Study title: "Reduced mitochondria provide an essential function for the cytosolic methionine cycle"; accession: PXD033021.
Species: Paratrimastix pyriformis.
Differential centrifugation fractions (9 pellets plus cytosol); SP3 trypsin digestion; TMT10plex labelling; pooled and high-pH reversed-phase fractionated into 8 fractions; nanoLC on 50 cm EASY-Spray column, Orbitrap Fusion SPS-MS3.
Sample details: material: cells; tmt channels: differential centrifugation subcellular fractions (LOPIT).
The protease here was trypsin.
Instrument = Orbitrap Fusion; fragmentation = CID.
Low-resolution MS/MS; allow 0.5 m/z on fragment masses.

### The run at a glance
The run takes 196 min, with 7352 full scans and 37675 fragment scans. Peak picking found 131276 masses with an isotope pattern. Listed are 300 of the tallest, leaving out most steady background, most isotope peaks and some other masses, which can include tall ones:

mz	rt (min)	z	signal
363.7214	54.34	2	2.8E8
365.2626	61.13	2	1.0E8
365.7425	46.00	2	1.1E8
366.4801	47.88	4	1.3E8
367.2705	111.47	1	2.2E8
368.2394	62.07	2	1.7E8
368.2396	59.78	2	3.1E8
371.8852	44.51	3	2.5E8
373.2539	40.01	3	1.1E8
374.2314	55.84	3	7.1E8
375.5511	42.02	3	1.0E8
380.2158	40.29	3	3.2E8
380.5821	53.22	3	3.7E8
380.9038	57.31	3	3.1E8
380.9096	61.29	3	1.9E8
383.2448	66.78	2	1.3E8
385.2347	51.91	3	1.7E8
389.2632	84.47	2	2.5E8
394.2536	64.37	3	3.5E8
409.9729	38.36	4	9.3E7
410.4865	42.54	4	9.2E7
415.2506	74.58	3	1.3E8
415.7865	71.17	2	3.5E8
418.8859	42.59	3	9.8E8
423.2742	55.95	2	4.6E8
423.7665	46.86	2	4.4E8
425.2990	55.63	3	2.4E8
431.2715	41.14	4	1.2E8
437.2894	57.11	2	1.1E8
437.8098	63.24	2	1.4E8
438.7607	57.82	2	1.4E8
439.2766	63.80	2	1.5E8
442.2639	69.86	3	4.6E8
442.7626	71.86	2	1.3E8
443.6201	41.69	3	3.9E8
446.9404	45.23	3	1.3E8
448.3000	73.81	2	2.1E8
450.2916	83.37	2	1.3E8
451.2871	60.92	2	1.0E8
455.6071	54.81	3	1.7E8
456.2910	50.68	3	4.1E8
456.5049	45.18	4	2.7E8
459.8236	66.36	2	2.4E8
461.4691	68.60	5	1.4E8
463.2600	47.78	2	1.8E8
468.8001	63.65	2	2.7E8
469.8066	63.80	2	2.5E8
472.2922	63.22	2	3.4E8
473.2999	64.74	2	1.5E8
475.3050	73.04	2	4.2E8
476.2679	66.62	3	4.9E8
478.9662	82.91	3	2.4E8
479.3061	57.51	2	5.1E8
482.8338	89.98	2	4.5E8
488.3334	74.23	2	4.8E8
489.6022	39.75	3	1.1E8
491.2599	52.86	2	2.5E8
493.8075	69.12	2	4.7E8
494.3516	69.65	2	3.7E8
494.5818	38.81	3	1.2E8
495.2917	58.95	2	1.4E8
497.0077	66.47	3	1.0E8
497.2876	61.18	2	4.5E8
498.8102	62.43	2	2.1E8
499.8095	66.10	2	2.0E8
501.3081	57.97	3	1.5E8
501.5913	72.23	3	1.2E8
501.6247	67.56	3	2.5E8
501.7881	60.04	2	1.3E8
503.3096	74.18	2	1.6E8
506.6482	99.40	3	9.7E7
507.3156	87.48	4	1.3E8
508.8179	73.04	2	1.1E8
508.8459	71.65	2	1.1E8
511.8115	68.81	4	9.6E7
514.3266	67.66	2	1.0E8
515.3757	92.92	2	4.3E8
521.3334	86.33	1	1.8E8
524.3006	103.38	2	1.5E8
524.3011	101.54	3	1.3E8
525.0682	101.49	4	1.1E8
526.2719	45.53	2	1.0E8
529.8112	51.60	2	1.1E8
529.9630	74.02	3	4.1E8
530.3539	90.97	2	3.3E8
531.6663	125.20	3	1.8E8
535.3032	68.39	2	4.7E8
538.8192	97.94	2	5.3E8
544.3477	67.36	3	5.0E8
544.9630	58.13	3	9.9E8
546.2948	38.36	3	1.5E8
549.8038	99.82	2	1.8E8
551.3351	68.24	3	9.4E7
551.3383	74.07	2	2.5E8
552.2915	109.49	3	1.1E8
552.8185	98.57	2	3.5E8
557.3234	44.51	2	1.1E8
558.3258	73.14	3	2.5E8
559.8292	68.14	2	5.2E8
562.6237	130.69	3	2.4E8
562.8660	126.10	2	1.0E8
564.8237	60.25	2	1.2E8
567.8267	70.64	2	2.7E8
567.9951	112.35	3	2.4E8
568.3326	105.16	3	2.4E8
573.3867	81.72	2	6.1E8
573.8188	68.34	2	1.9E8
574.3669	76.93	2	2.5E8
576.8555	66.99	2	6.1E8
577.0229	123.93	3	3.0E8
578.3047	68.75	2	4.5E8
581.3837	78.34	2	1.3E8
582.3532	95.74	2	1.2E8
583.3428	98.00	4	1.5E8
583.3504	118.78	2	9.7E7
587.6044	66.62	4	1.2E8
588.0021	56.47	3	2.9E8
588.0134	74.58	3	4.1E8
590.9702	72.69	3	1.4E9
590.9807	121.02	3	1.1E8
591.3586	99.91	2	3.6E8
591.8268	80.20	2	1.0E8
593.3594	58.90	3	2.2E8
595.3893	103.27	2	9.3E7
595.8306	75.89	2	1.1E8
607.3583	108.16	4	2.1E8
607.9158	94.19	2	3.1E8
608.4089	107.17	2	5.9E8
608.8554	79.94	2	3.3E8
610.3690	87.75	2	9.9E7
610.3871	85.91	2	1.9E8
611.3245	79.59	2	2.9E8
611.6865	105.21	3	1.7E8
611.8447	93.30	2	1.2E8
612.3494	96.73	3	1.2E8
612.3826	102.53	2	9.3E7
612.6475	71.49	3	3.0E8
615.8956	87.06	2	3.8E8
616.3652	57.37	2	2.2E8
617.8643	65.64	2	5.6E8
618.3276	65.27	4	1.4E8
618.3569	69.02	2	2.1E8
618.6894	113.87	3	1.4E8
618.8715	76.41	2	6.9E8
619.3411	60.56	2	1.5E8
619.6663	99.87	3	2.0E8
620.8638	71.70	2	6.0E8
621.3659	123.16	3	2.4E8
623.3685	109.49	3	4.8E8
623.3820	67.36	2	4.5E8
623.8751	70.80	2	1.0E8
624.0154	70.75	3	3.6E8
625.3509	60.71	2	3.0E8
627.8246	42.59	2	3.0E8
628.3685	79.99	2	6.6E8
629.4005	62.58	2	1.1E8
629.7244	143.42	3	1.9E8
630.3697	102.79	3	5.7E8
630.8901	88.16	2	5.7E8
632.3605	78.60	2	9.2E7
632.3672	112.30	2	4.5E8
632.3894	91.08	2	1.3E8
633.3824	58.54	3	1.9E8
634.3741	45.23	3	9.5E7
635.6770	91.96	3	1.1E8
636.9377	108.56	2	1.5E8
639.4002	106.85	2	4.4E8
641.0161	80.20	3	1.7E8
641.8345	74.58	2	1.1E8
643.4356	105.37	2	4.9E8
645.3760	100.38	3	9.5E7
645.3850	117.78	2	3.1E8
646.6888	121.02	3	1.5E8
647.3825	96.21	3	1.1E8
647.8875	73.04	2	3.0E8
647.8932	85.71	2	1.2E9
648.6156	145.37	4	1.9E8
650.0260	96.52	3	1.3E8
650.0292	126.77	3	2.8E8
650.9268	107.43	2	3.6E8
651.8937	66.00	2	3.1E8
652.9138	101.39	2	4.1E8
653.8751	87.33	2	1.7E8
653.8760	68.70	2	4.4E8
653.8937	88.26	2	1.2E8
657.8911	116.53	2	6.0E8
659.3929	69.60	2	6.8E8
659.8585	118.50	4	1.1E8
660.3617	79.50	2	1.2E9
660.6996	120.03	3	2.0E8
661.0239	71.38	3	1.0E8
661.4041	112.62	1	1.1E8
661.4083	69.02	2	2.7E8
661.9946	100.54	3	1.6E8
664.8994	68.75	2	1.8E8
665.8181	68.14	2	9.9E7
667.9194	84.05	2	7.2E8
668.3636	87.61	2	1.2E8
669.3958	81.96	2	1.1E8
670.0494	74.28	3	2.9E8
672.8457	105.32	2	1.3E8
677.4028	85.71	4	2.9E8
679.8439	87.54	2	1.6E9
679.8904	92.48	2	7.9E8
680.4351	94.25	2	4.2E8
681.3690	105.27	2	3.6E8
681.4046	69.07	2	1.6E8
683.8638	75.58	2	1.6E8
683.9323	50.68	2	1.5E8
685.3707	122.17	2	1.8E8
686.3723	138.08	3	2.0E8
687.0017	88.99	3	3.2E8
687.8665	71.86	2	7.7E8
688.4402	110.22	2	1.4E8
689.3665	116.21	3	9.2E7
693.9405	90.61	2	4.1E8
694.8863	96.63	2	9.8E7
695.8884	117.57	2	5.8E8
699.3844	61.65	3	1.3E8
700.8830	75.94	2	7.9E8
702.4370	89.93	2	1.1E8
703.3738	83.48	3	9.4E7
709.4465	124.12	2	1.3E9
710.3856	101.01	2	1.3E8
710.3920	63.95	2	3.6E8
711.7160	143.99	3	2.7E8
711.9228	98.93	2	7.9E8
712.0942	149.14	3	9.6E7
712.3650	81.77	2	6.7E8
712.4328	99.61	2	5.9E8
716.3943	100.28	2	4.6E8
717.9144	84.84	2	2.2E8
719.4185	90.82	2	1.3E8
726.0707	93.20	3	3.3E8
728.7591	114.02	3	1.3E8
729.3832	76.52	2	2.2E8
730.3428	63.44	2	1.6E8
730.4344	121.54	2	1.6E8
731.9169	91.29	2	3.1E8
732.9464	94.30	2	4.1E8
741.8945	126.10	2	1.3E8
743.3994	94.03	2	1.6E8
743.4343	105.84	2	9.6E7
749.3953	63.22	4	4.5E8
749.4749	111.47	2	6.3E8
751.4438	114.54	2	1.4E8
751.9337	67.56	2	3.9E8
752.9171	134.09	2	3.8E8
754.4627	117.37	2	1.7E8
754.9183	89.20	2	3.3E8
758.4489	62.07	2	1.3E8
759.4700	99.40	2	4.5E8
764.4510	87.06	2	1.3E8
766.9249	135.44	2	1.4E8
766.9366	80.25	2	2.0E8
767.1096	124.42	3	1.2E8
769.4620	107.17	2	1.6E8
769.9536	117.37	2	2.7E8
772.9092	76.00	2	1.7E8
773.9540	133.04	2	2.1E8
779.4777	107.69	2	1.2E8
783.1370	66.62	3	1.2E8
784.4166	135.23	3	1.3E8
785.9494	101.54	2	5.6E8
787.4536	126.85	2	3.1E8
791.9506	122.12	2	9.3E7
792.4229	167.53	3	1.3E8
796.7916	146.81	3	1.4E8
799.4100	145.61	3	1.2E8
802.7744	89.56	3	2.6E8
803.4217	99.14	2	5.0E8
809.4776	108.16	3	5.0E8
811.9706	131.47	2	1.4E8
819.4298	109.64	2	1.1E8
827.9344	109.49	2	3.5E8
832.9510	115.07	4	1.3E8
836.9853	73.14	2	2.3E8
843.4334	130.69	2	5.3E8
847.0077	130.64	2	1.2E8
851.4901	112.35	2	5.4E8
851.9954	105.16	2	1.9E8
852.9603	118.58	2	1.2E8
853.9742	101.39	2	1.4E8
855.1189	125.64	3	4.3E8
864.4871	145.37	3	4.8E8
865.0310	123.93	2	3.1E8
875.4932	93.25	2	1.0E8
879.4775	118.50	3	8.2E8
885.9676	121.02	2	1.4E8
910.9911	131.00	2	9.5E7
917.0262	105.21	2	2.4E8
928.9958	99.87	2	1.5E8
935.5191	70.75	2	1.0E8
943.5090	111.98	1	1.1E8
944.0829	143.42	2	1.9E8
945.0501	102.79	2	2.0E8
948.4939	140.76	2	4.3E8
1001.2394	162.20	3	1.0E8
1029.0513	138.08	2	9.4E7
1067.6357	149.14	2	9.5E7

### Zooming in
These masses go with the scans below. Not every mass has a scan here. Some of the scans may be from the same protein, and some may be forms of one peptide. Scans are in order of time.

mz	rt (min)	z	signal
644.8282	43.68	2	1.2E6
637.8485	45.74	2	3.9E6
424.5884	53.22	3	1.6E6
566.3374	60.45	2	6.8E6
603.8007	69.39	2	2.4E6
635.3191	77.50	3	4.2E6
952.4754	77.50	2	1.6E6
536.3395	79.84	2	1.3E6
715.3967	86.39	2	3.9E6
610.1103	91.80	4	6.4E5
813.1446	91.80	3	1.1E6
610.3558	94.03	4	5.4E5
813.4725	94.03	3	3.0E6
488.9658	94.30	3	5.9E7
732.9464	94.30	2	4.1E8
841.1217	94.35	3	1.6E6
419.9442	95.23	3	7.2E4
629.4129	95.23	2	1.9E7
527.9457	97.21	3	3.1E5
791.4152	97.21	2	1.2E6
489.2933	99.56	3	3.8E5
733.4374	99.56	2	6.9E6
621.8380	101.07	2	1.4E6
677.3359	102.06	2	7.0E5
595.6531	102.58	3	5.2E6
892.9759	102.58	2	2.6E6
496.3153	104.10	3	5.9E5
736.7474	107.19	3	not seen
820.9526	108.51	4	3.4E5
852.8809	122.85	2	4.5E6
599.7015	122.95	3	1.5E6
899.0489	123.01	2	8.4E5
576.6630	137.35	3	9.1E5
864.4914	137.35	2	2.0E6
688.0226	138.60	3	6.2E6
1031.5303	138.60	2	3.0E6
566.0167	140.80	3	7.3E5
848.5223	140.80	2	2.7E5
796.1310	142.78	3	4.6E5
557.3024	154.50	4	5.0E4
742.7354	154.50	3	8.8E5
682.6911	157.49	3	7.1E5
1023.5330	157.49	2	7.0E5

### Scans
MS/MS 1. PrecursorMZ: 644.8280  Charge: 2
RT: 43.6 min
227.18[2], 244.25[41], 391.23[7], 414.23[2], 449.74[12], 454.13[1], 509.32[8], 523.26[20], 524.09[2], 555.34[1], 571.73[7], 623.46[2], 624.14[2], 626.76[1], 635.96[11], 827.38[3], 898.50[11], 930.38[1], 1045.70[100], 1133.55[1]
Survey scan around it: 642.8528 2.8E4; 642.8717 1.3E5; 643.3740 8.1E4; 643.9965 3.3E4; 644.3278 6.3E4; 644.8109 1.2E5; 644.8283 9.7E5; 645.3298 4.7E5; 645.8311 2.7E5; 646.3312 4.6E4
Shortlist:
* [TMT6plex]-SHTSGQAFPQ [0.99]
Protein: Elongation factor 2 (PAPYR_8680, A0ABQ8UCI6)
Ion assignments: 227.18 y2-17; 244.25 y2; 391.23 y3; 449.74 b7(2+); 523.26 b8(2+); 555.34 b3; 571.73 b9(2+); 624.14 b4-18; 635.96 prec-18(2+); 827.38 b6; 898.50 b7; 1045.70 b8

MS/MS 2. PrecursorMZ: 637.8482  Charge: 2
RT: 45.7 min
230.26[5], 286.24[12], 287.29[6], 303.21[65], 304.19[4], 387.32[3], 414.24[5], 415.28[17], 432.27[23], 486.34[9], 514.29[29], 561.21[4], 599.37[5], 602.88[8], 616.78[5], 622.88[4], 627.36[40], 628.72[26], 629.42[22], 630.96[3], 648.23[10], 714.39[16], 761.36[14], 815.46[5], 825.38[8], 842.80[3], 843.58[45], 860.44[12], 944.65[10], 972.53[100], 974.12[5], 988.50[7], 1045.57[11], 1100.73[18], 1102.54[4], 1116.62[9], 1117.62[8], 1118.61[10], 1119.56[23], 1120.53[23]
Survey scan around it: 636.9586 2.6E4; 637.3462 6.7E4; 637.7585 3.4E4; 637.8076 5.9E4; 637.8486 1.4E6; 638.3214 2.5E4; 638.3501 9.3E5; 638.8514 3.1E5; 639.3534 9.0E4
Shortlist:
* [TMT6plex]-GQVISEEQR [0.99]
Protein: Elongation factor 2 (PAPYR_8680, A0ABQ8UCI6)
Ion assignments: 286.24 y2-17; 303.21 y2; 387.32 a2; 414.24 y3-18; 415.28 b2; 432.27 y3; 486.34 a3; 514.29 b3; 561.21 y4; 599.37 a4; 627.36 b4; 628.72 prec-18(2+); 648.23 y5; 714.39 b5; 761.36 y6; 815.46 a6; 825.38 b6-18; 843.58 b6; 860.44 y7; 972.53 b7; 988.50 y8

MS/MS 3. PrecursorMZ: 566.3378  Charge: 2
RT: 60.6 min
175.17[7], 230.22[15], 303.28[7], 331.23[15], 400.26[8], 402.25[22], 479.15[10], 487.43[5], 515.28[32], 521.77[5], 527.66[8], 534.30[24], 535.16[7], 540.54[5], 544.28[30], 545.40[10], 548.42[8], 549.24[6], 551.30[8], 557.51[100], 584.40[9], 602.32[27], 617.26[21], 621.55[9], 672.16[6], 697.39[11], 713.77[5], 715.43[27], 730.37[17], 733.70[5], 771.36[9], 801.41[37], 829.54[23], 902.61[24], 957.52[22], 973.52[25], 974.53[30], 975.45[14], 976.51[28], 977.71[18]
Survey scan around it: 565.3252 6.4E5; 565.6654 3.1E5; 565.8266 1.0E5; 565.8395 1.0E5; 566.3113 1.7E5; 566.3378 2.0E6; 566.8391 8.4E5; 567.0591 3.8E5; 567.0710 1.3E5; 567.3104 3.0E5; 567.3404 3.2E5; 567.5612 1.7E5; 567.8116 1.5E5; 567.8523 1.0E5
Shortlist:
* [TMT6plex]-TALSLNQR [0.99]
Protein: PAS domain S-box protein (PAPYR_6182, A0ABQ8UHE1)
Ion assignments: 175.17 y1; 331.23 b1; 400.26 y3-17; 402.25 b2; 487.43 a3; 515.28 b3; 557.51 prec-18(2+); 584.40 b4-18; 602.32 b4; 617.26 y5; 697.39 b5-18; 715.43 b5; 730.37 y6; 801.41 y7; 829.54 b6; 957.52 b7

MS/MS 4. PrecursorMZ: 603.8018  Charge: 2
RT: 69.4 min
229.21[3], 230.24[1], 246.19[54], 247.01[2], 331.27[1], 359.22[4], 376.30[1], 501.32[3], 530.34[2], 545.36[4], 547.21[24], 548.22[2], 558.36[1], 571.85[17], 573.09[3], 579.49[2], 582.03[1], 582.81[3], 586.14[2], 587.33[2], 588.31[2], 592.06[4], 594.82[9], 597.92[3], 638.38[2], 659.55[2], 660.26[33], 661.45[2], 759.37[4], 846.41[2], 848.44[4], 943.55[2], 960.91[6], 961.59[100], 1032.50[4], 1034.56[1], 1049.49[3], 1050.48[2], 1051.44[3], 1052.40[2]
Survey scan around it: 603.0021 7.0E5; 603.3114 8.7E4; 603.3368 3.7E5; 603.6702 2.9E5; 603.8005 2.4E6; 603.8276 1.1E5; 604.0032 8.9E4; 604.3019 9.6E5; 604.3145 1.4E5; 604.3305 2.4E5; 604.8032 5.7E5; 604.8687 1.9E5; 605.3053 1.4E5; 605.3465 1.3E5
Shortlist:
* [TMT6plex]-EWDVSDAR [0.99]
Protein: Elongation factor 2 (PAPYR_8680, A0ABQ8UCI6)
Ion assignments: 229.21 y2-17; 246.19 y2; 331.27 a1; 359.22 b1; 545.36 b2; 547.21 y5; 548.22 y5 iso1; 594.82 prec-18(2+); 660.26 b3; 661.45 b3 iso1; 759.37 b4; 846.41 b5; 848.44 y7; 943.55 b6-18; 961.59 b6; 1032.50 b7

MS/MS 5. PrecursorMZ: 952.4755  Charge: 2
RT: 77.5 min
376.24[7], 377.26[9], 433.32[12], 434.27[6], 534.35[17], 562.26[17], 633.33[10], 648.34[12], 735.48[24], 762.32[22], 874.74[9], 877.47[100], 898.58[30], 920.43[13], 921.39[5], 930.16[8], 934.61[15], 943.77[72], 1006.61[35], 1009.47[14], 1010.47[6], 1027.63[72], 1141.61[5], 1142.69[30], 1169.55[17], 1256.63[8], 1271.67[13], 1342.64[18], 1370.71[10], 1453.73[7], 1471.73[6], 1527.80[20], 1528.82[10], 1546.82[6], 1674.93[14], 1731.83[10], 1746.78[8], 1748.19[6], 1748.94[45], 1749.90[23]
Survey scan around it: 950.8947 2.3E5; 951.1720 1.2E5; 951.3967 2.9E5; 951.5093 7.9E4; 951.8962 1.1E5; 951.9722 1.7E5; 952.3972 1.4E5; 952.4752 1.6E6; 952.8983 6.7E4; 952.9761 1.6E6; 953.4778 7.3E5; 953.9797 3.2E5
Shortlist:
* [TMT6plex]-FGQAEDEYSNTGK[TMT6plex] [0.99]
Protein: U4/U6 small nuclear ribonucleoprotein Prp31 (PAPYR_12035, A0ABQ8U6K0)
Ion assignments: 376.24 y1; 377.26 b1; 433.32 y2; 534.35 y3 or a3; 562.26 b3; 633.33 b4; 648.34 y4; 735.48 y5; 762.32 b5; 877.47 b6; 898.58 y6; 943.77 prec-18(2+); 1006.61 b7; 1009.47 y7-18; 1027.63 y7; 1141.61 a8; 1142.69 y8; 1169.55 b8; 1256.63 b9; 1271.67 y9; 1342.64 y10; 1370.71 b10; 1471.73 b11; 1527.80 y12

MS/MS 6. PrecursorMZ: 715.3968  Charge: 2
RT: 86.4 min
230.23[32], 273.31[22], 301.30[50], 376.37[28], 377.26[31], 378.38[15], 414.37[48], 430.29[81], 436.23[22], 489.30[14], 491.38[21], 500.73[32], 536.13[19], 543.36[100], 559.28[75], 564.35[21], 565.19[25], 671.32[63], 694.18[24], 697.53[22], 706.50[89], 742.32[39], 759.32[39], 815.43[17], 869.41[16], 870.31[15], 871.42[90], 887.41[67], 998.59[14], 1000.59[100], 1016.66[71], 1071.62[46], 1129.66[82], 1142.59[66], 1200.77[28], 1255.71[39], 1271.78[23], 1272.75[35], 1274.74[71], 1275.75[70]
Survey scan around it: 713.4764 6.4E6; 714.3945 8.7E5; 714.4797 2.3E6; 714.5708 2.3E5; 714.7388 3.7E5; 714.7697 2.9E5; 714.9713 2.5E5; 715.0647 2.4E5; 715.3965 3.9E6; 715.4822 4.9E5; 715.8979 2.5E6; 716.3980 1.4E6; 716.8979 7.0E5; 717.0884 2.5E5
Shortlist:
* [TMT6plex]-ALEQAEEAALR [0.99]
Protein: FHA domain-containing protein (PAPYR_3376, A0ABQ8UMF7)
Ion assignments: 273.31 a1; 301.30 b1; 414.37 b2; 430.29 y4; 543.36 b3; 559.28 y5; 565.19 y10(2+); 671.32 b4; 706.50 prec-18(2+); 742.32 b5; 759.32 y7; 869.41 y8-18; 871.42 b6; 887.41 y8; 998.59 y9-18; 1000.59 b7; 1016.66 y9; 1071.62 b8; 1129.66 y10; 1142.59 b9; 1255.71 b10

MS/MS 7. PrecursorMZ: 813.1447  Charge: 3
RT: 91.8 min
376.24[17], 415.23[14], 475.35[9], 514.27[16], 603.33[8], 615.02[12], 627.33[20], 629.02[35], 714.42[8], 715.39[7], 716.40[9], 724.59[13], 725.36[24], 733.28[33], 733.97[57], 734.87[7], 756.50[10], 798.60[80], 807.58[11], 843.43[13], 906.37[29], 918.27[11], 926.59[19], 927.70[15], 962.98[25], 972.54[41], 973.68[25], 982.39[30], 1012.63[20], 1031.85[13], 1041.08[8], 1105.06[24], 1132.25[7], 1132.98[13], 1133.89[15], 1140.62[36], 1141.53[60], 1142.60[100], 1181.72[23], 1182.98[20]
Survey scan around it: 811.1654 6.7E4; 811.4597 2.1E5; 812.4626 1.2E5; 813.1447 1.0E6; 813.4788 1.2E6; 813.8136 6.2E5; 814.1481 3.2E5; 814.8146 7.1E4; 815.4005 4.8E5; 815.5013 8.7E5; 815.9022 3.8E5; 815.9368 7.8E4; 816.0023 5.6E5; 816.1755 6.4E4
Compared with scan 2, this peptide measures about 1162.73 Da heavier. Recurring here: scan 2's b2, b3, b4, b5, b6 and b7.
Shortlist:
* [TMT6plex]-GQVISEEQRPGTPLLQVK[TMT6plex] [0.99]
Protein: Elongation factor 2 (PAPYR_8680, A0ABQ8UCI6)
Ion assignments: 376.24 y1; 415.23 b2; 475.35 y2; 514.27 b3; 603.33 y3; 627.33 b4; 629.02 b9(2+); 714.42 b5; 716.40 y4; 724.59 y11-18(2+); 733.28 y11(2+); 756.50 b12(2+); 843.43 b6; 906.37 y14(2+); 918.27 b15(2+); 926.59 y6; 962.98 y15(2+); 972.54 b7; 973.68 b7 iso1; 982.39 b16(2+); 1031.85 b17(2+); 1181.72 y9

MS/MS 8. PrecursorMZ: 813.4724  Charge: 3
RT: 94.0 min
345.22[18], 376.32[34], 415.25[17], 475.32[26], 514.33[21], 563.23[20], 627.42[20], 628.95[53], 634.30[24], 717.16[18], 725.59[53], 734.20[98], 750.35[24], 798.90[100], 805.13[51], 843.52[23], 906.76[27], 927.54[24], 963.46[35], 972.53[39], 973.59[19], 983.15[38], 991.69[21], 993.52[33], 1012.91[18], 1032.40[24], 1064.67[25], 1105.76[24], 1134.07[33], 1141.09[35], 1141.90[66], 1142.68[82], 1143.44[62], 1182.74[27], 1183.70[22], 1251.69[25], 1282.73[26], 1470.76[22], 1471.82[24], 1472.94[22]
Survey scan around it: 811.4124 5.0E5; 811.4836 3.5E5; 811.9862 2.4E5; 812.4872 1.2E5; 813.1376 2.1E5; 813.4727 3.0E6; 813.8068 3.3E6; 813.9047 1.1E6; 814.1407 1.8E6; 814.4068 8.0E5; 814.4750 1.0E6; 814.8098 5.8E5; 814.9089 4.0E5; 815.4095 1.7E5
Against scan 7, this peptide measures about 0.98 Da heavier. Recurring here: scan 7's b4, b6, b7, b9(2+), y1, y2, y14(2+) and y15(2+).
Shortlist:
* [TMT6plex]-GQVISEEQRPGTPLLQ[Deamidated]VK[TMT6plex] [0.95]
Protein: Elongation factor 2 (PAPYR_8680, A0ABQ8UCI6)
Ion assignments: 376.32 y1; 415.25 b2; 475.32 y2; 514.33 b3; 627.42 b4; 628.95 b9(2+); 734.20 y11(2+); 798.90 y12(2+); 805.13 b13(2+); 843.52 b6; 906.76 y14(2+); 927.54 y6; 963.46 y15(2+); 972.53 b7; 973.59 b7 iso1; 1012.91 y16(2+); 1032.40 b17(2+); 1182.74 y9; 1183.70 y9 iso1

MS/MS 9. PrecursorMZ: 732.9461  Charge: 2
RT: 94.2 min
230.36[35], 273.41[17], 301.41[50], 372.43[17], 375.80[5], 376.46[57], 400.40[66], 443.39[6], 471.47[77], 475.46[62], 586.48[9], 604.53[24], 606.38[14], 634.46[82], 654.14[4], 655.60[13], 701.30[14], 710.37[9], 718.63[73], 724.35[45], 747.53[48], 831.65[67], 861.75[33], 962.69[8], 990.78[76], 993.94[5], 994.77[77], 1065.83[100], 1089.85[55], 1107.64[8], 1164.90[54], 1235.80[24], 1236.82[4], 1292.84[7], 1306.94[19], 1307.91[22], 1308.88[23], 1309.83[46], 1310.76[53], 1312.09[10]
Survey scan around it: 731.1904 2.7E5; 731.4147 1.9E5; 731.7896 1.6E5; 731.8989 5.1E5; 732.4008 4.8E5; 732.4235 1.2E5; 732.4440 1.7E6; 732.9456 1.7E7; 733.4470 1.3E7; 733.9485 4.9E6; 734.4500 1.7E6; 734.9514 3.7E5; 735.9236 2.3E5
Shortlist:
* [TMT6plex]-AVAYLNEVK[TMT6plex] [0.99]
Protein: Elongation factor 2 (PAPYR_8680, A0ABQ8UCI6)
Ion assignments: 273.41 a1; 301.41 b1; 372.43 a2; 376.46 y1; 400.40 b2; 443.39 a3; 471.47 b3; 475.46 y2; 586.48 y3-18; 604.53 y3; 634.46 b4; 718.63 y4; 724.35 prec-18(2+); 747.53 b5; 831.65 y5; 861.75 b6; 962.69 a7; 990.78 b7; 994.77 y6; 1065.83 y7; 1089.85 b8; 1164.90 y8

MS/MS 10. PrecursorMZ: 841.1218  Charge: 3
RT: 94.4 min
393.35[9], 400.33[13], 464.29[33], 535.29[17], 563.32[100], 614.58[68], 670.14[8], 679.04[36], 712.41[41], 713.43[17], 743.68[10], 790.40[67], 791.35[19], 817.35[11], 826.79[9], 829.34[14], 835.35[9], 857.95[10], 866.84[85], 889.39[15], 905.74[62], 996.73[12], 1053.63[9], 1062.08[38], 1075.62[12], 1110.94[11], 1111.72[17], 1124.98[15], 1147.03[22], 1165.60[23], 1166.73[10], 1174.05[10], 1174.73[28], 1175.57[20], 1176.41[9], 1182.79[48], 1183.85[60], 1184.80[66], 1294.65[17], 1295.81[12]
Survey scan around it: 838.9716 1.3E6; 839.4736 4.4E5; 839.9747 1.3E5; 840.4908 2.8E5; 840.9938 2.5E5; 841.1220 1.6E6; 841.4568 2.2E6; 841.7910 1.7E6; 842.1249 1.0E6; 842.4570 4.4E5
Shortlist:
* [TMT6plex]-AVMSGDVFEEGTK[TMT6plex]PNQVVR [0.99]
Protein: Elongation factor 2 (PAPYR_8680, A0ABQ8UCI6)
Ion assignments: 400.33 b2; 535.29 y7(2+); 614.58 y9(2+); 670.14 y10-18(2+); 679.04 y10(2+); 712.41 y6; 713.43 y6 iso1; 743.68 y11(2+); 790.40 b6; 791.35 b6 iso1; 817.35 y12(2+); 835.35 prec-18(3+); 857.95 y13-17(2+) or y13-18(2+); 866.84 y13(2+); 889.39 b7; 905.74 b13(2+); 1110.94 y18(2+); 1124.98 b17(2+); 1165.60 b9; 1166.73 b9 iso1; 1174.05 b18(2+); 1294.65 b10; 1295.81 b10 iso1

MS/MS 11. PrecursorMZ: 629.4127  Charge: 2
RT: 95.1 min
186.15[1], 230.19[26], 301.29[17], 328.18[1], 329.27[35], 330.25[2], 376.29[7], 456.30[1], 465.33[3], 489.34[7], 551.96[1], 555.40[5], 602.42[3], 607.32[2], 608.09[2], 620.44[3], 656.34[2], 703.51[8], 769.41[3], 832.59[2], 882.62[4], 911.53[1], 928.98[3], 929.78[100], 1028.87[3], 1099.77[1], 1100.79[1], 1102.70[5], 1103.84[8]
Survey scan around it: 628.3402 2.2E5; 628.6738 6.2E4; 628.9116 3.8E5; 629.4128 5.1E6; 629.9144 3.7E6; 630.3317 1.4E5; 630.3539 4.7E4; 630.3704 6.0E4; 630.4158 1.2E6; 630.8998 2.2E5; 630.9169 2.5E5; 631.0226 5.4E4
Shortlist:
* [TMT6plex]-VPETILK[TMT6plex] [0.99]
Protein: 60S ribosomal protein L7 (PAPYR_6524, A0ABQ8UI34)
Ion assignments: 301.29 a1; 329.27 b1; 376.29 y1; 465.33 y6(2+); 489.34 y2; 555.40 b3; 602.42 y3; 620.44 prec-18(2+); 656.34 b4; 703.51 y4; 769.41 b5; 832.59 y5; 882.62 b6; 929.78 y6

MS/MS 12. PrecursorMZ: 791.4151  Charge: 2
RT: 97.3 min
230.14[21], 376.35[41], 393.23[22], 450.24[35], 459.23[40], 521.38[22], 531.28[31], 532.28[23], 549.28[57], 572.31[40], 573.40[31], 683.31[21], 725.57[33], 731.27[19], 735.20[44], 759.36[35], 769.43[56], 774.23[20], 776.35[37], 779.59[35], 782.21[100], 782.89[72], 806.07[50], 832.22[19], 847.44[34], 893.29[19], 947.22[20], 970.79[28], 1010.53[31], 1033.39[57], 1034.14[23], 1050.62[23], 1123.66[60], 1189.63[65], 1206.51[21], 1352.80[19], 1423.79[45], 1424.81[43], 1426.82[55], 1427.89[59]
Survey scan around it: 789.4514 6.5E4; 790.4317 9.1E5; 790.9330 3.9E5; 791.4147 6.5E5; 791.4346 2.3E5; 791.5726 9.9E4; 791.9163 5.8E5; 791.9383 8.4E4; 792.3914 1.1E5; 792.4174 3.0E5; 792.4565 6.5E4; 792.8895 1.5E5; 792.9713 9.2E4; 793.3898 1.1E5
Shortlist:
* [TMT6plex]-YGVWASTELGNR [0.99]
Protein: YTH domain family protein 2 (PAPYR_9530, A0ABQ8U855)
Ion assignments: 393.23 b1; 450.24 b2; 459.23 y4; 521.38 a3; 531.28 b3-18; 549.28 b3; 735.20 b4; 776.35 y7; 782.21 prec-18(2+); 847.44 y8; 893.29 b6; 1033.39 y9; 1123.66 b8; 1189.63 y11

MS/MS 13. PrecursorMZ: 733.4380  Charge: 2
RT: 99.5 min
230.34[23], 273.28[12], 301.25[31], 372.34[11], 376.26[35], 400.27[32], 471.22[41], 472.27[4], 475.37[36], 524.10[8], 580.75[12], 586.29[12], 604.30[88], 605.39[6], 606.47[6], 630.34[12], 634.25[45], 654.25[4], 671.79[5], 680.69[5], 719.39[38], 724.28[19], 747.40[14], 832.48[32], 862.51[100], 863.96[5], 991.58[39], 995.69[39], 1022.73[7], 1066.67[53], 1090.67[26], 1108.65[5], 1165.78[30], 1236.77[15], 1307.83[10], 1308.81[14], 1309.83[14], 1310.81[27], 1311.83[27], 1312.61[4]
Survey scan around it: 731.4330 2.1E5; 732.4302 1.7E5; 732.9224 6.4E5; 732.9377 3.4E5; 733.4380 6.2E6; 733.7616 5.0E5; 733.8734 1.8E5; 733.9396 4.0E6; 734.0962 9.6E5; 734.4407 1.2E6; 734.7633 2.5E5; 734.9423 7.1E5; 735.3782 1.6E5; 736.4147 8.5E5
Against scan 9, the neutral mass is about 0.98 Da heavier. Shared peaks include that scan's b1, b2, b3, b4, b5, y1, y2 and y3.
Shortlist:
* [TMT6plex]-AVAYLN[Deamidated]EVK[TMT6plex] [0.99]
Protein: Elongation factor 2 (PAPYR_8680, A0ABQ8UCI6)
Ion assignments: 273.28 a1; 301.25 b1; 372.34 a2; 376.26 y1; 400.27 b2; 471.22 b3; 472.27 b3 iso1; 475.37 y2; 586.29 y3-18; 604.30 y3; 605.39 y3 iso1; 634.25 b4; 719.39 y4; 724.28 prec-18(2+); 747.40 b5; 832.48 y5; 862.51 b6; 991.58 b7; 995.69 y6; 1066.67 y7; 1090.67 b8; 1165.78 y8

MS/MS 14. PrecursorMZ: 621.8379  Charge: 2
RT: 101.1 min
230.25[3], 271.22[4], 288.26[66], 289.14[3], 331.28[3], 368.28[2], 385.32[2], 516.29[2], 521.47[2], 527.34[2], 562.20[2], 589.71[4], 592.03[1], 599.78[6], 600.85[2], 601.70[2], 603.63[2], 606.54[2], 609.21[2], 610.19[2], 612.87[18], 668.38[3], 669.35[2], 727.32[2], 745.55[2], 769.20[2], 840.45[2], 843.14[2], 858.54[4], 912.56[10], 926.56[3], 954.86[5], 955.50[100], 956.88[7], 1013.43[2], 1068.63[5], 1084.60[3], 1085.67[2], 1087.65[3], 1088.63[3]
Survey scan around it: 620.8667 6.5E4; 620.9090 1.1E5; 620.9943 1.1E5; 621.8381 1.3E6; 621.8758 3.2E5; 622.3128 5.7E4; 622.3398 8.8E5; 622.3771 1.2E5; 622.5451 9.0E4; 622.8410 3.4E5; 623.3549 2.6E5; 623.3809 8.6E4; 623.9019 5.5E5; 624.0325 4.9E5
Shortlist:
* [TMT6plex]-SFGFTADLR [0.99]
Protein: Elongation factor 2 (PAPYR_8680, A0ABQ8UCI6)
Ion assignments: 271.22 y2-17; 288.26 y2; 612.87 prec-18(2+); 668.38 b4; 840.45 b6; 926.56 y8; 955.50 b7; 1068.63 b8

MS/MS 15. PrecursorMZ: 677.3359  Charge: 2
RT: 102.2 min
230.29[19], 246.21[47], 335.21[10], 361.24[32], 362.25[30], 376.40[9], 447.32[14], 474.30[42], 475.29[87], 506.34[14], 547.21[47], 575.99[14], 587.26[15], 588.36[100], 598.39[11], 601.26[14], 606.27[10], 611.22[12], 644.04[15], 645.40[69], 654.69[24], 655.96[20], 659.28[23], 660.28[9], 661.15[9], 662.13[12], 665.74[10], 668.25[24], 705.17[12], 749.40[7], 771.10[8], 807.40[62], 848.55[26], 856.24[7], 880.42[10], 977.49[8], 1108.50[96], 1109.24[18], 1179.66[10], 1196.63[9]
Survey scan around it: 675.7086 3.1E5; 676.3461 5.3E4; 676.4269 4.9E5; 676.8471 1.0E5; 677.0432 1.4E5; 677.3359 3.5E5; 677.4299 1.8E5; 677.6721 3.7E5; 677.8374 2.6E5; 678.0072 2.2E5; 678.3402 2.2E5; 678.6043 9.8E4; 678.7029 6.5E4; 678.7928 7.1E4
Against scan 4, this peptide measures about 147.07 Da heavier. Recurring here: scan 4's y2, y5 and y7. Shifted by that mass: that scan's b1 to 506.34 (b2 here), b3 to 807.40 (b4 here), b6 to 1108.50 (b7 here), b7 to 1179.66 (b8 here).
Shortlist:
* [TMT6plex]-FEWDVSDAR [0.99]
Protein: Elongation factor 2 (PAPYR_8680, A0ABQ8UCI6)
Ion assignments: 246.21 y2; 361.24 y3; 506.34 b2; 547.21 y5; 668.25 prec-18(2+); 807.40 b4; 848.55 y7; 977.49 y8; 1108.50 b7; 1179.66 b8

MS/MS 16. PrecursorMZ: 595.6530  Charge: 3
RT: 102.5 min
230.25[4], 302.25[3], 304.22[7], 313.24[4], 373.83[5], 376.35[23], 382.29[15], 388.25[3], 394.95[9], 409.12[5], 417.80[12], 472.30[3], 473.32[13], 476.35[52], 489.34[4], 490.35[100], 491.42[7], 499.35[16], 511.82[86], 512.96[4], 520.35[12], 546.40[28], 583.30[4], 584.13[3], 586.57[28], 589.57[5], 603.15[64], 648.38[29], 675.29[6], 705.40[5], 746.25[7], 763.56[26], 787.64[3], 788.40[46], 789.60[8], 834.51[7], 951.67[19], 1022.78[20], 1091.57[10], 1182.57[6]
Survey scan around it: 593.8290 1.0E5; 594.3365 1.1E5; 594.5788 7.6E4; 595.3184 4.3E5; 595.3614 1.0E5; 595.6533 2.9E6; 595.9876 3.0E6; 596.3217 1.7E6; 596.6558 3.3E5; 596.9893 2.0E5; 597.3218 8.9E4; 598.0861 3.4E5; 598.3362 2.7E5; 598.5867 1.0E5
Shortlist:
* [TMT6plex]-EAMGGIYAC[Carbamidomethyl]LNK[TMT6plex] [0.99]
Protein: Elongation factor 2 (PAPYR_8680, A0ABQ8UCI6)
Ion assignments: 302.25 y3(2+); 376.35 y1; 382.29 y4(2+); 394.95 b6(2+); 417.80 y5(2+); 472.30 y2-18; 473.32 y2-17; 476.35 b7(2+); 490.35 y2; 491.42 y2 iso1; 499.35 y6(2+); 511.82 b8(2+); 648.38 b10(2+); 675.29 b5; 763.56 y4; 788.40 b6; 789.60 b6 iso1; 834.51 y5; 951.67 b7; 1182.57 b9

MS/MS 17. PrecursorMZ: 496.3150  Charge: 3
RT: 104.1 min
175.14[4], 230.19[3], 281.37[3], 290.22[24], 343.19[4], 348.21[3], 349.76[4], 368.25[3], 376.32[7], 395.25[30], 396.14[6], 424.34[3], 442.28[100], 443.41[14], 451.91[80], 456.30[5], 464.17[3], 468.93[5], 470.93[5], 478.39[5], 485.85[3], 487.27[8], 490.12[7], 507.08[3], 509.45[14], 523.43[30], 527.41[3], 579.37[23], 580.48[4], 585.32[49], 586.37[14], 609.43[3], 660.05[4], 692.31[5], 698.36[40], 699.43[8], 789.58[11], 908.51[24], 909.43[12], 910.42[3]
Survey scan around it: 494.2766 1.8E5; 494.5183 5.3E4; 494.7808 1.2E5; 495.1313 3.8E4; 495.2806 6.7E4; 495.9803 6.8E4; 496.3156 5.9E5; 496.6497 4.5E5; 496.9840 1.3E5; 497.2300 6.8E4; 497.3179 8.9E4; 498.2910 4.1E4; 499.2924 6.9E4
Shortlist:
* [TMT6plex]-ILEIPLHPVAR [0.99]
Protein: F-box domain-containing protein (PAPYR_8058, A0ABQ8UIL6)
Ion assignments: 175.14 y1; 290.22 y5(2+); 343.19 b1; 395.25 y7(2+); 442.28 y4; 443.41 y4 iso1; 451.91 y8(2+); 456.30 b2; 523.43 b7(2+); 579.37 y5; 580.48 y5 iso1; 585.32 b3; 586.37 b3 iso1; 692.31 y6; 698.36 b4; 699.43 b4 iso1; 789.58 y7; 908.51 b6; 909.43 b6 iso1

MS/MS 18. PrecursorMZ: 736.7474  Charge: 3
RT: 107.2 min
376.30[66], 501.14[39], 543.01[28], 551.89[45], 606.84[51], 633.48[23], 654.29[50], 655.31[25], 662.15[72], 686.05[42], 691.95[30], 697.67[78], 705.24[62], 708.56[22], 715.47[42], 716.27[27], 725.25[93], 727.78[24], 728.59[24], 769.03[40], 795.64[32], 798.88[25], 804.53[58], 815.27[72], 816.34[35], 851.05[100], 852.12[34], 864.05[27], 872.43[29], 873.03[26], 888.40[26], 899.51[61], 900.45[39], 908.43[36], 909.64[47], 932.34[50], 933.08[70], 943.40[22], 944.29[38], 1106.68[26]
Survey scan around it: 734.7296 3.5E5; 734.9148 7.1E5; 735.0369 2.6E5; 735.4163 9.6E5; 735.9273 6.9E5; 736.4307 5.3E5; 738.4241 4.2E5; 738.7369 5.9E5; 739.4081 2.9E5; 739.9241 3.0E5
Shortlist:
* [TMT6plex]-RIEPYITYGAPTLESIR [0.90]
Protein: 60S ribosomal protein L7 (PAPYR_6524, A0ABQ8UI34)
Ion assignments: 543.01 b7-18(2+); 551.89 b7(2+); 633.48 b8(2+); 662.15 b9(2+); 697.67 b10(2+); 708.56 b4-17; 815.27 y7; 816.34 y7 iso1; 888.40 b5; 943.40 y9; 1106.68 y10

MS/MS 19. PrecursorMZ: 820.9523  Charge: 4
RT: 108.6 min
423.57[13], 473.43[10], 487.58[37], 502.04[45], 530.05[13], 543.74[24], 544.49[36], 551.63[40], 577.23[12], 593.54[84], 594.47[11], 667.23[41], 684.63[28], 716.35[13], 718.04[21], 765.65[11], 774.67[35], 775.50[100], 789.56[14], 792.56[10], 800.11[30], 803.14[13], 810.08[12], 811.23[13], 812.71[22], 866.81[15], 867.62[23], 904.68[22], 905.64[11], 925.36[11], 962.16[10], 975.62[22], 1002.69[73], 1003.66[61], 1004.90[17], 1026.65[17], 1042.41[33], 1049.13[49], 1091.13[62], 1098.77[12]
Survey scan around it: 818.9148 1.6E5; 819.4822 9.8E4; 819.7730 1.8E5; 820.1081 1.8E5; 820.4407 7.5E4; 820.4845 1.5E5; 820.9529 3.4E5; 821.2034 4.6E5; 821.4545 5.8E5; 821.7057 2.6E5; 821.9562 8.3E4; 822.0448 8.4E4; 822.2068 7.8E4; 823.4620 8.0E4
Shortlist:
* [TMT6plex]-K[TMT6plex]EEQLVFTDVC[Carbamidomethyl]NEEVPIYK[TMT6plex]PR [0.99]
Protein: Uncharacterized protein (PAPYR_10427, A0ABQ8U616)
Ion assignments: 423.57 b3(2+); 487.58 b4(2+); 502.04 y6(2+); 543.74 b5(2+); 551.63 y7(2+); 593.54 b6(2+); 667.23 b7(2+); 716.35 b2; 792.56 y4; 866.81 y12(2+); 904.68 b11(2+); 1002.69 y6

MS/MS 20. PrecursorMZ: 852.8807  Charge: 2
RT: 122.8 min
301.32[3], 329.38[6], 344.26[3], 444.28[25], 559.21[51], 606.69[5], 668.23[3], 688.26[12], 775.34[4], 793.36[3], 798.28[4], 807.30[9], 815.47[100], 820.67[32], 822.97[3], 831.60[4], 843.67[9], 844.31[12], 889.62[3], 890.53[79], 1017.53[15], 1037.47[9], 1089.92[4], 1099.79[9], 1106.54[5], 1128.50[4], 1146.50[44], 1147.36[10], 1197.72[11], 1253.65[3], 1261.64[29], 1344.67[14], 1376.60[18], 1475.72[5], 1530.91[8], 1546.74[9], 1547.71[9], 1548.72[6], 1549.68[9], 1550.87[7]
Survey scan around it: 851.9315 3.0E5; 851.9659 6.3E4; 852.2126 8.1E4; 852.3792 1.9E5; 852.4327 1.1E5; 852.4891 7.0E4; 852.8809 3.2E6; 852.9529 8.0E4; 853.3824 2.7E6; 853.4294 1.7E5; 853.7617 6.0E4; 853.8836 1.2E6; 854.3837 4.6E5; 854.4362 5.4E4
Shortlist:
* [TMT6plex]-VDDESDFC[Carbamidomethyl]FWR [0.99]
Protein: PAS domain S-box protein (PAPYR_6182, A0ABQ8UHE1)
Ion assignments: 301.32 a1; 329.38 b1; 344.26 y2-17; 444.28 b2; 559.21 b3; 668.23 y4; 688.26 b4; 775.34 b5; 815.47 y5; 844.31 prec-18(2+); 890.53 b6; 1017.53 y7; 1037.47 b7; 1128.50 y8-18; 1146.50 y8; 1147.36 y8 iso1; 1197.72 b8; 1261.64 y9; 1344.67 b9; 1376.60 y10; 1530.91 b10

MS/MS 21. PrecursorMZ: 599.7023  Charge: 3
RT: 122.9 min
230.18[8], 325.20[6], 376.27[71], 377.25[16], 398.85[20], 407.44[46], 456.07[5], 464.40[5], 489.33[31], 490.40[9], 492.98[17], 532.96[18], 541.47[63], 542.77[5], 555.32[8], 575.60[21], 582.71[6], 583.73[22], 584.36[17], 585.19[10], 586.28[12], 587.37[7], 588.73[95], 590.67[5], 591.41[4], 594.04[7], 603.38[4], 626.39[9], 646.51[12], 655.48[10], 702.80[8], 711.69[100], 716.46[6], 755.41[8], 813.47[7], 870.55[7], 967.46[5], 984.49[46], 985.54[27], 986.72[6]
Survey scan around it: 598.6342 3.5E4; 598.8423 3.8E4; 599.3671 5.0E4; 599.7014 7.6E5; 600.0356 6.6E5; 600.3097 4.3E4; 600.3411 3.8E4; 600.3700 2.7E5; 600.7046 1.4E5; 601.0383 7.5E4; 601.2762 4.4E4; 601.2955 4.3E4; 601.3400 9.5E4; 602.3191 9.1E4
Shortlist:
* [TMT6plex]-ILVAEDNPINLK[TMT6plex] [0.99]
Protein: PAS domain S-box protein (PAPYR_6182, A0ABQ8UHE1)
Ion assignments: 376.27 y1; 377.25 y1 iso1; 407.44 y5(2+); 464.40 y6(2+); 489.33 y2; 490.40 y2 iso1; 492.98 b7(2+); 541.47 b8(2+); 555.32 b3; 586.28 y8(2+); 588.73 b9-18(2+); 603.38 y3; 626.39 b4; 711.69 b11(2+); 716.46 y4; 755.41 b5; 813.47 y5; 870.55 b6; 967.46 b7-17; 984.49 b7; 985.54 b7 iso1

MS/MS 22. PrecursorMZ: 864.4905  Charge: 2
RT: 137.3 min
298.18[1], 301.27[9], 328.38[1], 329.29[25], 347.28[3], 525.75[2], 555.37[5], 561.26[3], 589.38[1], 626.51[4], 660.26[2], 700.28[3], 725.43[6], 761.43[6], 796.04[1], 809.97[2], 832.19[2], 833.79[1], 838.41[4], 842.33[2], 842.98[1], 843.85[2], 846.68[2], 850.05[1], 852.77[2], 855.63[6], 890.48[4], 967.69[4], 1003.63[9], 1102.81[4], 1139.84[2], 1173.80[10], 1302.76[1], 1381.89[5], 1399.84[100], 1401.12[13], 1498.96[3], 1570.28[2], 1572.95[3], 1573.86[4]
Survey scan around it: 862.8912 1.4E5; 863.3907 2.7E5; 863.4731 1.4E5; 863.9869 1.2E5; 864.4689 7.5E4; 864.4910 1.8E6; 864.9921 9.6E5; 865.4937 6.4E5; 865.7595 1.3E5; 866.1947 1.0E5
Shortlist:
* [TMT6plex]-VPEAVLETALETAR [0.99]
Protein: FHA domain-containing protein (PAPYR_3376, A0ABQ8UMF7)
Ion assignments: 301.27 a1; 329.29 b1; 347.28 y3; 555.37 b3; 589.38 y5; 626.51 b4; 725.43 b5; 761.43 y7; 838.41 b6; 855.63 prec-18(2+); 890.48 y8; 967.69 b7; 1003.63 y9; 1102.81 y10; 1139.84 b9; 1173.80 y11; 1399.84 y13

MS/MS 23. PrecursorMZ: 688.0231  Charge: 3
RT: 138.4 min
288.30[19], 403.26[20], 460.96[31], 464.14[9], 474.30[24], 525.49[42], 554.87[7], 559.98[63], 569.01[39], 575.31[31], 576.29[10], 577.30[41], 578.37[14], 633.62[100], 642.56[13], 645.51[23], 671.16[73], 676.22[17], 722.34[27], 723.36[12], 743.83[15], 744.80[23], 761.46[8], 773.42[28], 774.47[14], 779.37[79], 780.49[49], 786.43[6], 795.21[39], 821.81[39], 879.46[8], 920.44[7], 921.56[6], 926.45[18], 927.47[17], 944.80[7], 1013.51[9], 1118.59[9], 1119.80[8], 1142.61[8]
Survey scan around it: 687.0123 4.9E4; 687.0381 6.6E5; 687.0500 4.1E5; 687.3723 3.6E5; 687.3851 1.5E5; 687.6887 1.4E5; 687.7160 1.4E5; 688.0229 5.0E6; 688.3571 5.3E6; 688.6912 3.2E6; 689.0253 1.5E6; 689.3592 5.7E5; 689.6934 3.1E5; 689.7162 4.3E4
Shortlist:
* [TMT6plex]-AYLPVM[Oxidation]ESFGFTADLR [0.99]
Protein: Elongation factor 2 (PAPYR_8680, A0ABQ8UCI6)
Ion assignments: 288.30 y2 or y5(2+); 403.26 y3; 460.96 b6(2+); 464.14 b2 or y8(2+); 474.30 y4; 525.49 b7(2+); 559.98 b8-18(2+); 569.01 b8(2+); 575.31 y5; 576.29 y5 iso1; 577.30 b3; 578.37 b3 iso1; 642.56 b9(2+); 645.51 y11(2+); 671.16 b10(2+); 722.34 y6; 723.36 y6 iso1; 743.83 y13(2+); 744.80 b11(2+); 761.46 y7-18; 773.42 b5; 774.47 b5 iso1; 779.37 y7; 780.49 y7 iso1; 795.21 b12(2+); 920.44 b6; 926.45 y8; 944.80 b15(2+); 1013.51 y9; 1118.59 b8-18; 1142.61 y10

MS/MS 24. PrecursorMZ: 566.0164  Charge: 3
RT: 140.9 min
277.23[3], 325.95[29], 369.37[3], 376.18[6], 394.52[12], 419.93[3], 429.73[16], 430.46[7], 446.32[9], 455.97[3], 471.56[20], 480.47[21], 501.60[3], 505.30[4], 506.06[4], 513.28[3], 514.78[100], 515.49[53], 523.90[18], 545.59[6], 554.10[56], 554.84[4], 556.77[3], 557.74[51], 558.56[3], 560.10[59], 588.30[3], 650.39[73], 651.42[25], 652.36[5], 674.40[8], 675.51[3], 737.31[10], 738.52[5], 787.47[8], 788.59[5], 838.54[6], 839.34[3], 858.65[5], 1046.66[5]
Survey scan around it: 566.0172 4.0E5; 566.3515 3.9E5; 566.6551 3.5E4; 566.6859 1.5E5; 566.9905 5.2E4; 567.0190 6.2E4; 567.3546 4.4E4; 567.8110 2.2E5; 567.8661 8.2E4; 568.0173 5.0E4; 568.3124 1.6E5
Shortlist:
* [TMT6plex]-ALFLIATSPPPALR [0.99]
Protein: Serine/threonine-protein kinase pakC (PAPYR_10077, A0ABQ8UAK5)
Ion assignments: 277.23 y5(2+); 325.95 y6(2+); 369.37 y7(2+); 394.52 b5(2+); 419.93 y8(2+); 429.73 b6(2+); 446.32 y9-18(2+); 471.56 b7-18(2+); 480.47 b7(2+); 514.78 b8-18(2+); 523.90 b8(2+); 560.10 prec-18(3+); 650.39 y6; 651.42 y6 iso1; 674.40 b4; 675.51 b4 iso1; 737.31 y7; 787.47 b5; 788.59 b5 iso1; 838.54 y8; 858.65 b6; 1046.66 b8

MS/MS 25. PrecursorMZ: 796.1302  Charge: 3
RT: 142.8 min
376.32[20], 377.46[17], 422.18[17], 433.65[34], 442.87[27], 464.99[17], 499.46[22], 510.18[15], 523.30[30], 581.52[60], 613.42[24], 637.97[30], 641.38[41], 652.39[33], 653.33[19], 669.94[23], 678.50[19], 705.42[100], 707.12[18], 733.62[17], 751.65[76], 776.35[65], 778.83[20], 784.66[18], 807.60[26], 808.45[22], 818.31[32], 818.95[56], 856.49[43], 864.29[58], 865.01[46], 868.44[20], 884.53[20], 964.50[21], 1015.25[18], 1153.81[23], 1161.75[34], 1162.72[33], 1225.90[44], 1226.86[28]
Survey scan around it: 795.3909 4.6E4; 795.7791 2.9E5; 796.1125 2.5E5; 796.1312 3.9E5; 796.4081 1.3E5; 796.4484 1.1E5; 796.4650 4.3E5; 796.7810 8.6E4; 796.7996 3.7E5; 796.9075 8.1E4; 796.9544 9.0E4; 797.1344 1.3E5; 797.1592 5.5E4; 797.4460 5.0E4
Shortlist:
* [TMT6plex]-AQQLTILDLPNQAVEFK[TMT6plex] [0.99]
Protein: F-box domain-containing protein (PAPYR_8058, A0ABQ8UIL6)
Ion assignments: 376.32 y1; 442.87 b6(2+); 499.46 b7(2+); 523.30 y2; 581.52 y8(2+); 613.42 b9(2+); 637.97 y9(2+); 652.39 y3; 733.62 y4-18; 751.65 y4; 818.95 b13(2+); 868.44 b14(2+); 884.53 b6; 1161.75 y8; 1225.90 b9; 1226.86 b9 iso1

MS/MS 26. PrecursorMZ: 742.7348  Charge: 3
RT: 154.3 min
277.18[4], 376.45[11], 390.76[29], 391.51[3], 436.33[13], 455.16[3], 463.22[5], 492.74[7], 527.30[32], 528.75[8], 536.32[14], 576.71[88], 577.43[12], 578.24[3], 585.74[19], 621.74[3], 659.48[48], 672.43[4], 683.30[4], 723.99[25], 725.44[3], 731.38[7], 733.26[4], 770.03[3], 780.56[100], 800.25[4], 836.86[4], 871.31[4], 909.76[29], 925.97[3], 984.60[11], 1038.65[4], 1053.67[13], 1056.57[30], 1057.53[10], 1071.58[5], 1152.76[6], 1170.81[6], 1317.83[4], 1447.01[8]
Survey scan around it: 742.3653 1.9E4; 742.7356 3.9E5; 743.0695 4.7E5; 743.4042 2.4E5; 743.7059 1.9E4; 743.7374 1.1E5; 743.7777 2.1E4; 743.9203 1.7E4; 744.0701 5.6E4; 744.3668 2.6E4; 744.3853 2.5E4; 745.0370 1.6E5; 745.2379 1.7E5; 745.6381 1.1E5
Shortlist:
* [TMT6plex]-ELAEQALSVFEPFC[Carbamidomethyl]K[TMT6plex] [0.99]
Protein: ATP-dependent RNA helicase DDX51 (PAPYR_6719, A0ABQ8UEL2)
Ion assignments: 376.45 y1; 390.76 y4(2+); 436.33 b6(2+); 492.74 b7(2+); 527.30 b8-18(2+); 536.32 y2; 576.71 b9-18(2+); 585.74 b9(2+); 621.74 y8(2+); 659.48 b10(2+); 672.43 b4; 683.30 y3; 723.99 b11(2+); 780.56 y4; 909.76 y5; 984.60 b7; 1038.65 y6-18; 1053.67 b8-18; 1056.57 y6; 1057.53 y6 iso1; 1071.58 b8; 1152.76 b9-18; 1170.81 b9; 1317.83 b10; 1447.01 b11

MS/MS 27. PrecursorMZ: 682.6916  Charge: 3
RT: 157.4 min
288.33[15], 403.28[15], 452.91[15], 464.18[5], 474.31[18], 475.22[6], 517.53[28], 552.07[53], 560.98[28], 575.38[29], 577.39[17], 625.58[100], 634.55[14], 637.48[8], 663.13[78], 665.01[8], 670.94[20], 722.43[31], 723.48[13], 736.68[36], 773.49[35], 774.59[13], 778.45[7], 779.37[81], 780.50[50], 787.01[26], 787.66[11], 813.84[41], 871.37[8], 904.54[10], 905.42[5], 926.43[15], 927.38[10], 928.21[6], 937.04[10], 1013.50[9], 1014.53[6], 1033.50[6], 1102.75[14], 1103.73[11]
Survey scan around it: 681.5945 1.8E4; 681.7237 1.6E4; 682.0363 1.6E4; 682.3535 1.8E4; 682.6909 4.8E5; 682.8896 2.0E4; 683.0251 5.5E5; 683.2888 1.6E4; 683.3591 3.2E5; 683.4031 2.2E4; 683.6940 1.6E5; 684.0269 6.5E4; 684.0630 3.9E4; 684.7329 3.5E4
Compared with scan 23, the neutral mass is about 15.99 Da lighter. Recurring here: that scan's b5, y3, y4, y5, y6, y7, y8 and y9. Shifted by that mass, divided by the ion's charge: that scan's b6 to 904.54, b6(2+) to 452.91, b7(2+) to 517.53, b8(2+) to 560.98, b9(2+) to 634.55.
Shortlist:
* [TMT6plex]-AYLPVMESFGFTADLR [0.99]
Protein: Elongation factor 2 (PAPYR_8680, A0ABQ8UCI6)
Ion assignments: 288.33 y2 or y5(2+); 403.28 y3; 452.91 b6(2+); 474.31 y4; 475.22 y4 iso1; 517.53 b7(2+); 552.07 b8-18(2+); 560.98 b8(2+); 575.38 y5; 577.39 b3; 625.58 b9-18(2+); 634.55 b9(2+); 637.48 y11(2+); 663.13 b10(2+); 722.43 y6; 723.48 y6 iso1; 736.68 b11(2+); 773.49 b5; 774.59 b5 iso1; 779.37 y7; 780.50 y7 iso1; 787.01 b12(2+); 904.54 b6; 905.42 b6 iso1; 926.43 y8; 927.38 y8 iso1; 1013.50 y9; 1014.53 y9 iso1; 1033.50 b7

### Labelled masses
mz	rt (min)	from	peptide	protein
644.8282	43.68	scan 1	[TMT6plex]-SHTSGQAFPQ	Elongation factor 2 (A0ABQ8UCI6)
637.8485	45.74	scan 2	[TMT6plex]-GQVISEEQR	Elongation factor 2 (A0ABQ8UCI6)
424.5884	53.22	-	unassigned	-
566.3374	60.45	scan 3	[TMT6plex]-TALSLNQR	PAS domain S-box protein (A0ABQ8UHE1)
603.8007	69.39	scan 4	[TMT6plex]-EWDVSDAR	Elongation factor 2 (A0ABQ8UCI6)
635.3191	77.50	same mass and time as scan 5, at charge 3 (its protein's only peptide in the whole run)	[TMT6plex]-FGQAEDEYSNTGK[TMT6plex]	U4/U6 small nuclear ribonucleoprotein Prp31 (A0ABQ8U6K0) (rests on one peptide)
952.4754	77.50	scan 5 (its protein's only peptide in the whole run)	[TMT6plex]-FGQAEDEYSNTGK[TMT6plex]	U4/U6 small nuclear ribonucleoprotein Prp31 (A0ABQ8U6K0) (rests on one peptide)
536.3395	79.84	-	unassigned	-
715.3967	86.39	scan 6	[TMT6plex]-ALEQAEEAALR	FHA domain-containing protein (A0ABQ8UMF7)
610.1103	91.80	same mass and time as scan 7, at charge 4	[TMT6plex]-GQVISEEQRPGTPLLQVK[TMT6plex]	Elongation factor 2 (A0ABQ8UCI6)
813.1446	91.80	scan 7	[TMT6plex]-GQVISEEQRPGTPLLQVK[TMT6plex]	Elongation factor 2 (A0ABQ8UCI6)
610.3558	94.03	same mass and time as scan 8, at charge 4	[TMT6plex]-GQVISEEQRPGTPLLQ[Deamidated]VK[TMT6plex]	Elongation factor 2 (A0ABQ8UCI6)
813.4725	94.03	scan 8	[TMT6plex]-GQVISEEQRPGTPLLQ[Deamidated]VK[TMT6plex]	Elongation factor 2 (A0ABQ8UCI6)
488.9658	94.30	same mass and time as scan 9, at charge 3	[TMT6plex]-AVAYLNEVK[TMT6plex]	Elongation factor 2 (A0ABQ8UCI6)
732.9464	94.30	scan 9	[TMT6plex]-AVAYLNEVK[TMT6plex]	Elongation factor 2 (A0ABQ8UCI6)
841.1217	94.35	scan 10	[TMT6plex]-AVMSGDVFEEGTK[TMT6plex]PNQVVR	Elongation factor 2 (A0ABQ8UCI6)
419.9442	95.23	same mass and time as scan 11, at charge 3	[TMT6plex]-VPETILK[TMT6plex]	60S ribosomal protein L7 (A0ABQ8UI34)
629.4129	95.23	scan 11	[TMT6plex]-VPETILK[TMT6plex]	60S ribosomal protein L7 (A0ABQ8UI34)
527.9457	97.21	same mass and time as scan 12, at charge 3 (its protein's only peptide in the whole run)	[TMT6plex]-YGVWASTELGNR	YTH domain family protein 2 (A0ABQ8U855) (rests on one peptide)
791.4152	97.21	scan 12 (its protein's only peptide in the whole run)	[TMT6plex]-YGVWASTELGNR	YTH domain family protein 2 (A0ABQ8U855) (rests on one peptide)
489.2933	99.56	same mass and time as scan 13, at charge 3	[TMT6plex]-AVAYLN[Deamidated]EVK[TMT6plex]	Elongation factor 2 (A0ABQ8UCI6)
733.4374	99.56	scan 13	[TMT6plex]-AVAYLN[Deamidated]EVK[TMT6plex]	Elongation factor 2 (A0ABQ8UCI6)
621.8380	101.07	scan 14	[TMT6plex]-SFGFTADLR	Elongation factor 2 (A0ABQ8UCI6)
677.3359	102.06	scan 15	[TMT6plex]-FEWDVSDAR	Elongation factor 2 (A0ABQ8UCI6)
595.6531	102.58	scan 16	[TMT6plex]-EAMGGIYAC[Carbamidomethyl]LNK[TMT6plex]	Elongation factor 2 (A0ABQ8UCI6)
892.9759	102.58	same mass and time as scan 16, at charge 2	[TMT6plex]-EAMGGIYAC[Carbamidomethyl]LNK[TMT6plex]	Elongation factor 2 (A0ABQ8UCI6)
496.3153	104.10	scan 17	[TMT6plex]-ILEIPLHPVAR	F-box domain-containing protein (A0ABQ8UIL6)
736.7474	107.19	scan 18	[TMT6plex]-RIEPYITYGAPTLESIR	60S ribosomal protein L7 (A0ABQ8UI34)
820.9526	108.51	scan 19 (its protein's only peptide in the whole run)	[TMT6plex]-K[TMT6plex]EEQLVFTDVC[Carbamidomethyl]NEEVPIYK[TMT6plex]PR	Uncharacterized protein (A0ABQ8U616) (rests on one peptide)
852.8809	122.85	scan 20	[TMT6plex]-VDDESDFC[Carbamidomethyl]FWR	PAS domain S-box protein (A0ABQ8UHE1)
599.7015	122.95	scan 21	[TMT6plex]-ILVAEDNPINLK[TMT6plex]	PAS domain S-box protein (A0ABQ8UHE1)
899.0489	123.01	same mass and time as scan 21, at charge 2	[TMT6plex]-ILVAEDNPINLK[TMT6plex]	PAS domain S-box protein (A0ABQ8UHE1)
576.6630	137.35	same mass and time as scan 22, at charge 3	[TMT6plex]-VPEAVLETALETAR	FHA domain-containing protein (A0ABQ8UMF7)
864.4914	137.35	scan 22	[TMT6plex]-VPEAVLETALETAR	FHA domain-containing protein (A0ABQ8UMF7)
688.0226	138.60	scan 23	[TMT6plex]-AYLPVM[Oxidation]ESFGFTADLR	Elongation factor 2 (A0ABQ8UCI6)
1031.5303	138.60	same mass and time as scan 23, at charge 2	[TMT6plex]-AYLPVM[Oxidation]ESFGFTADLR	Elongation factor 2 (A0ABQ8UCI6)
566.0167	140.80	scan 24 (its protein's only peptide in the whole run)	[TMT6plex]-ALFLIATSPPPALR	Serine/threonine-protein kinase pakC (A0ABQ8UAK5) (rests on one peptide)
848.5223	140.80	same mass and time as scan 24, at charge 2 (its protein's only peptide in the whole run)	[TMT6plex]-ALFLIATSPPPALR	Serine/threonine-protein kinase pakC (A0ABQ8UAK5) (rests on one peptide)
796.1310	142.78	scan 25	[TMT6plex]-AQQLTILDLPNQAVEFK[TMT6plex]	F-box domain-containing protein (A0ABQ8UIL6)
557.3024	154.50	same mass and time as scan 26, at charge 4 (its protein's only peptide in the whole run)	[TMT6plex]-ELAEQALSVFEPFC[Carbamidomethyl]K[TMT6plex]	ATP-dependent RNA helicase DDX51 (A0ABQ8UEL2) (rests on one peptide)
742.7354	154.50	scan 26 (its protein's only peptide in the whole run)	[TMT6plex]-ELAEQALSVFEPFC[Carbamidomethyl]K[TMT6plex]	ATP-dependent RNA helicase DDX51 (A0ABQ8UEL2) (rests on one peptide)
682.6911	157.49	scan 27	[TMT6plex]-AYLPVMESFGFTADLR	Elongation factor 2 (A0ABQ8UCI6)
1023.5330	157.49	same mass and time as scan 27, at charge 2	[TMT6plex]-AYLPVMESFGFTADLR	Elongation factor 2 (A0ABQ8UCI6)

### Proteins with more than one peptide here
- Scans 1, 2, 4, 7, 8, 9, 10, 13, 14, 15, 16, 23 and 27: 10 peptides of Elongation factor 2 (PAPYR_8680, A0ABQ8UCI6). These scans cover residues 683-691, 712-720, 798-809, 812-855 and 862-880 of its 902 residues.
- Scans 3, 20 and 21: 3 peptides of PAS domain S-box protein (PAPYR_6182, A0ABQ8UHE1). These scans cover residues 939-946, 1078-1088 and 1412-1423 of its 1732 residues.
- Scans 6 and 22: 2 peptides of FHA domain-containing protein (PAPYR_3376, A0ABQ8UMF7). These scans cover residues 187-200 and 591-601 of its 1572 residues.
- Scans 11 and 18: 2 peptides of 60S ribosomal protein L7 (PAPYR_6524, A0ABQ8UI34). These scans cover residues 11-17 and 134-150 of its 248 residues.
- Scans 17 and 25: 2 peptides of F-box domain-containing protein (PAPYR_8058, A0ABQ8UIL6). These scans cover residues 183-199 and 1766-1776 of its 2027 residues.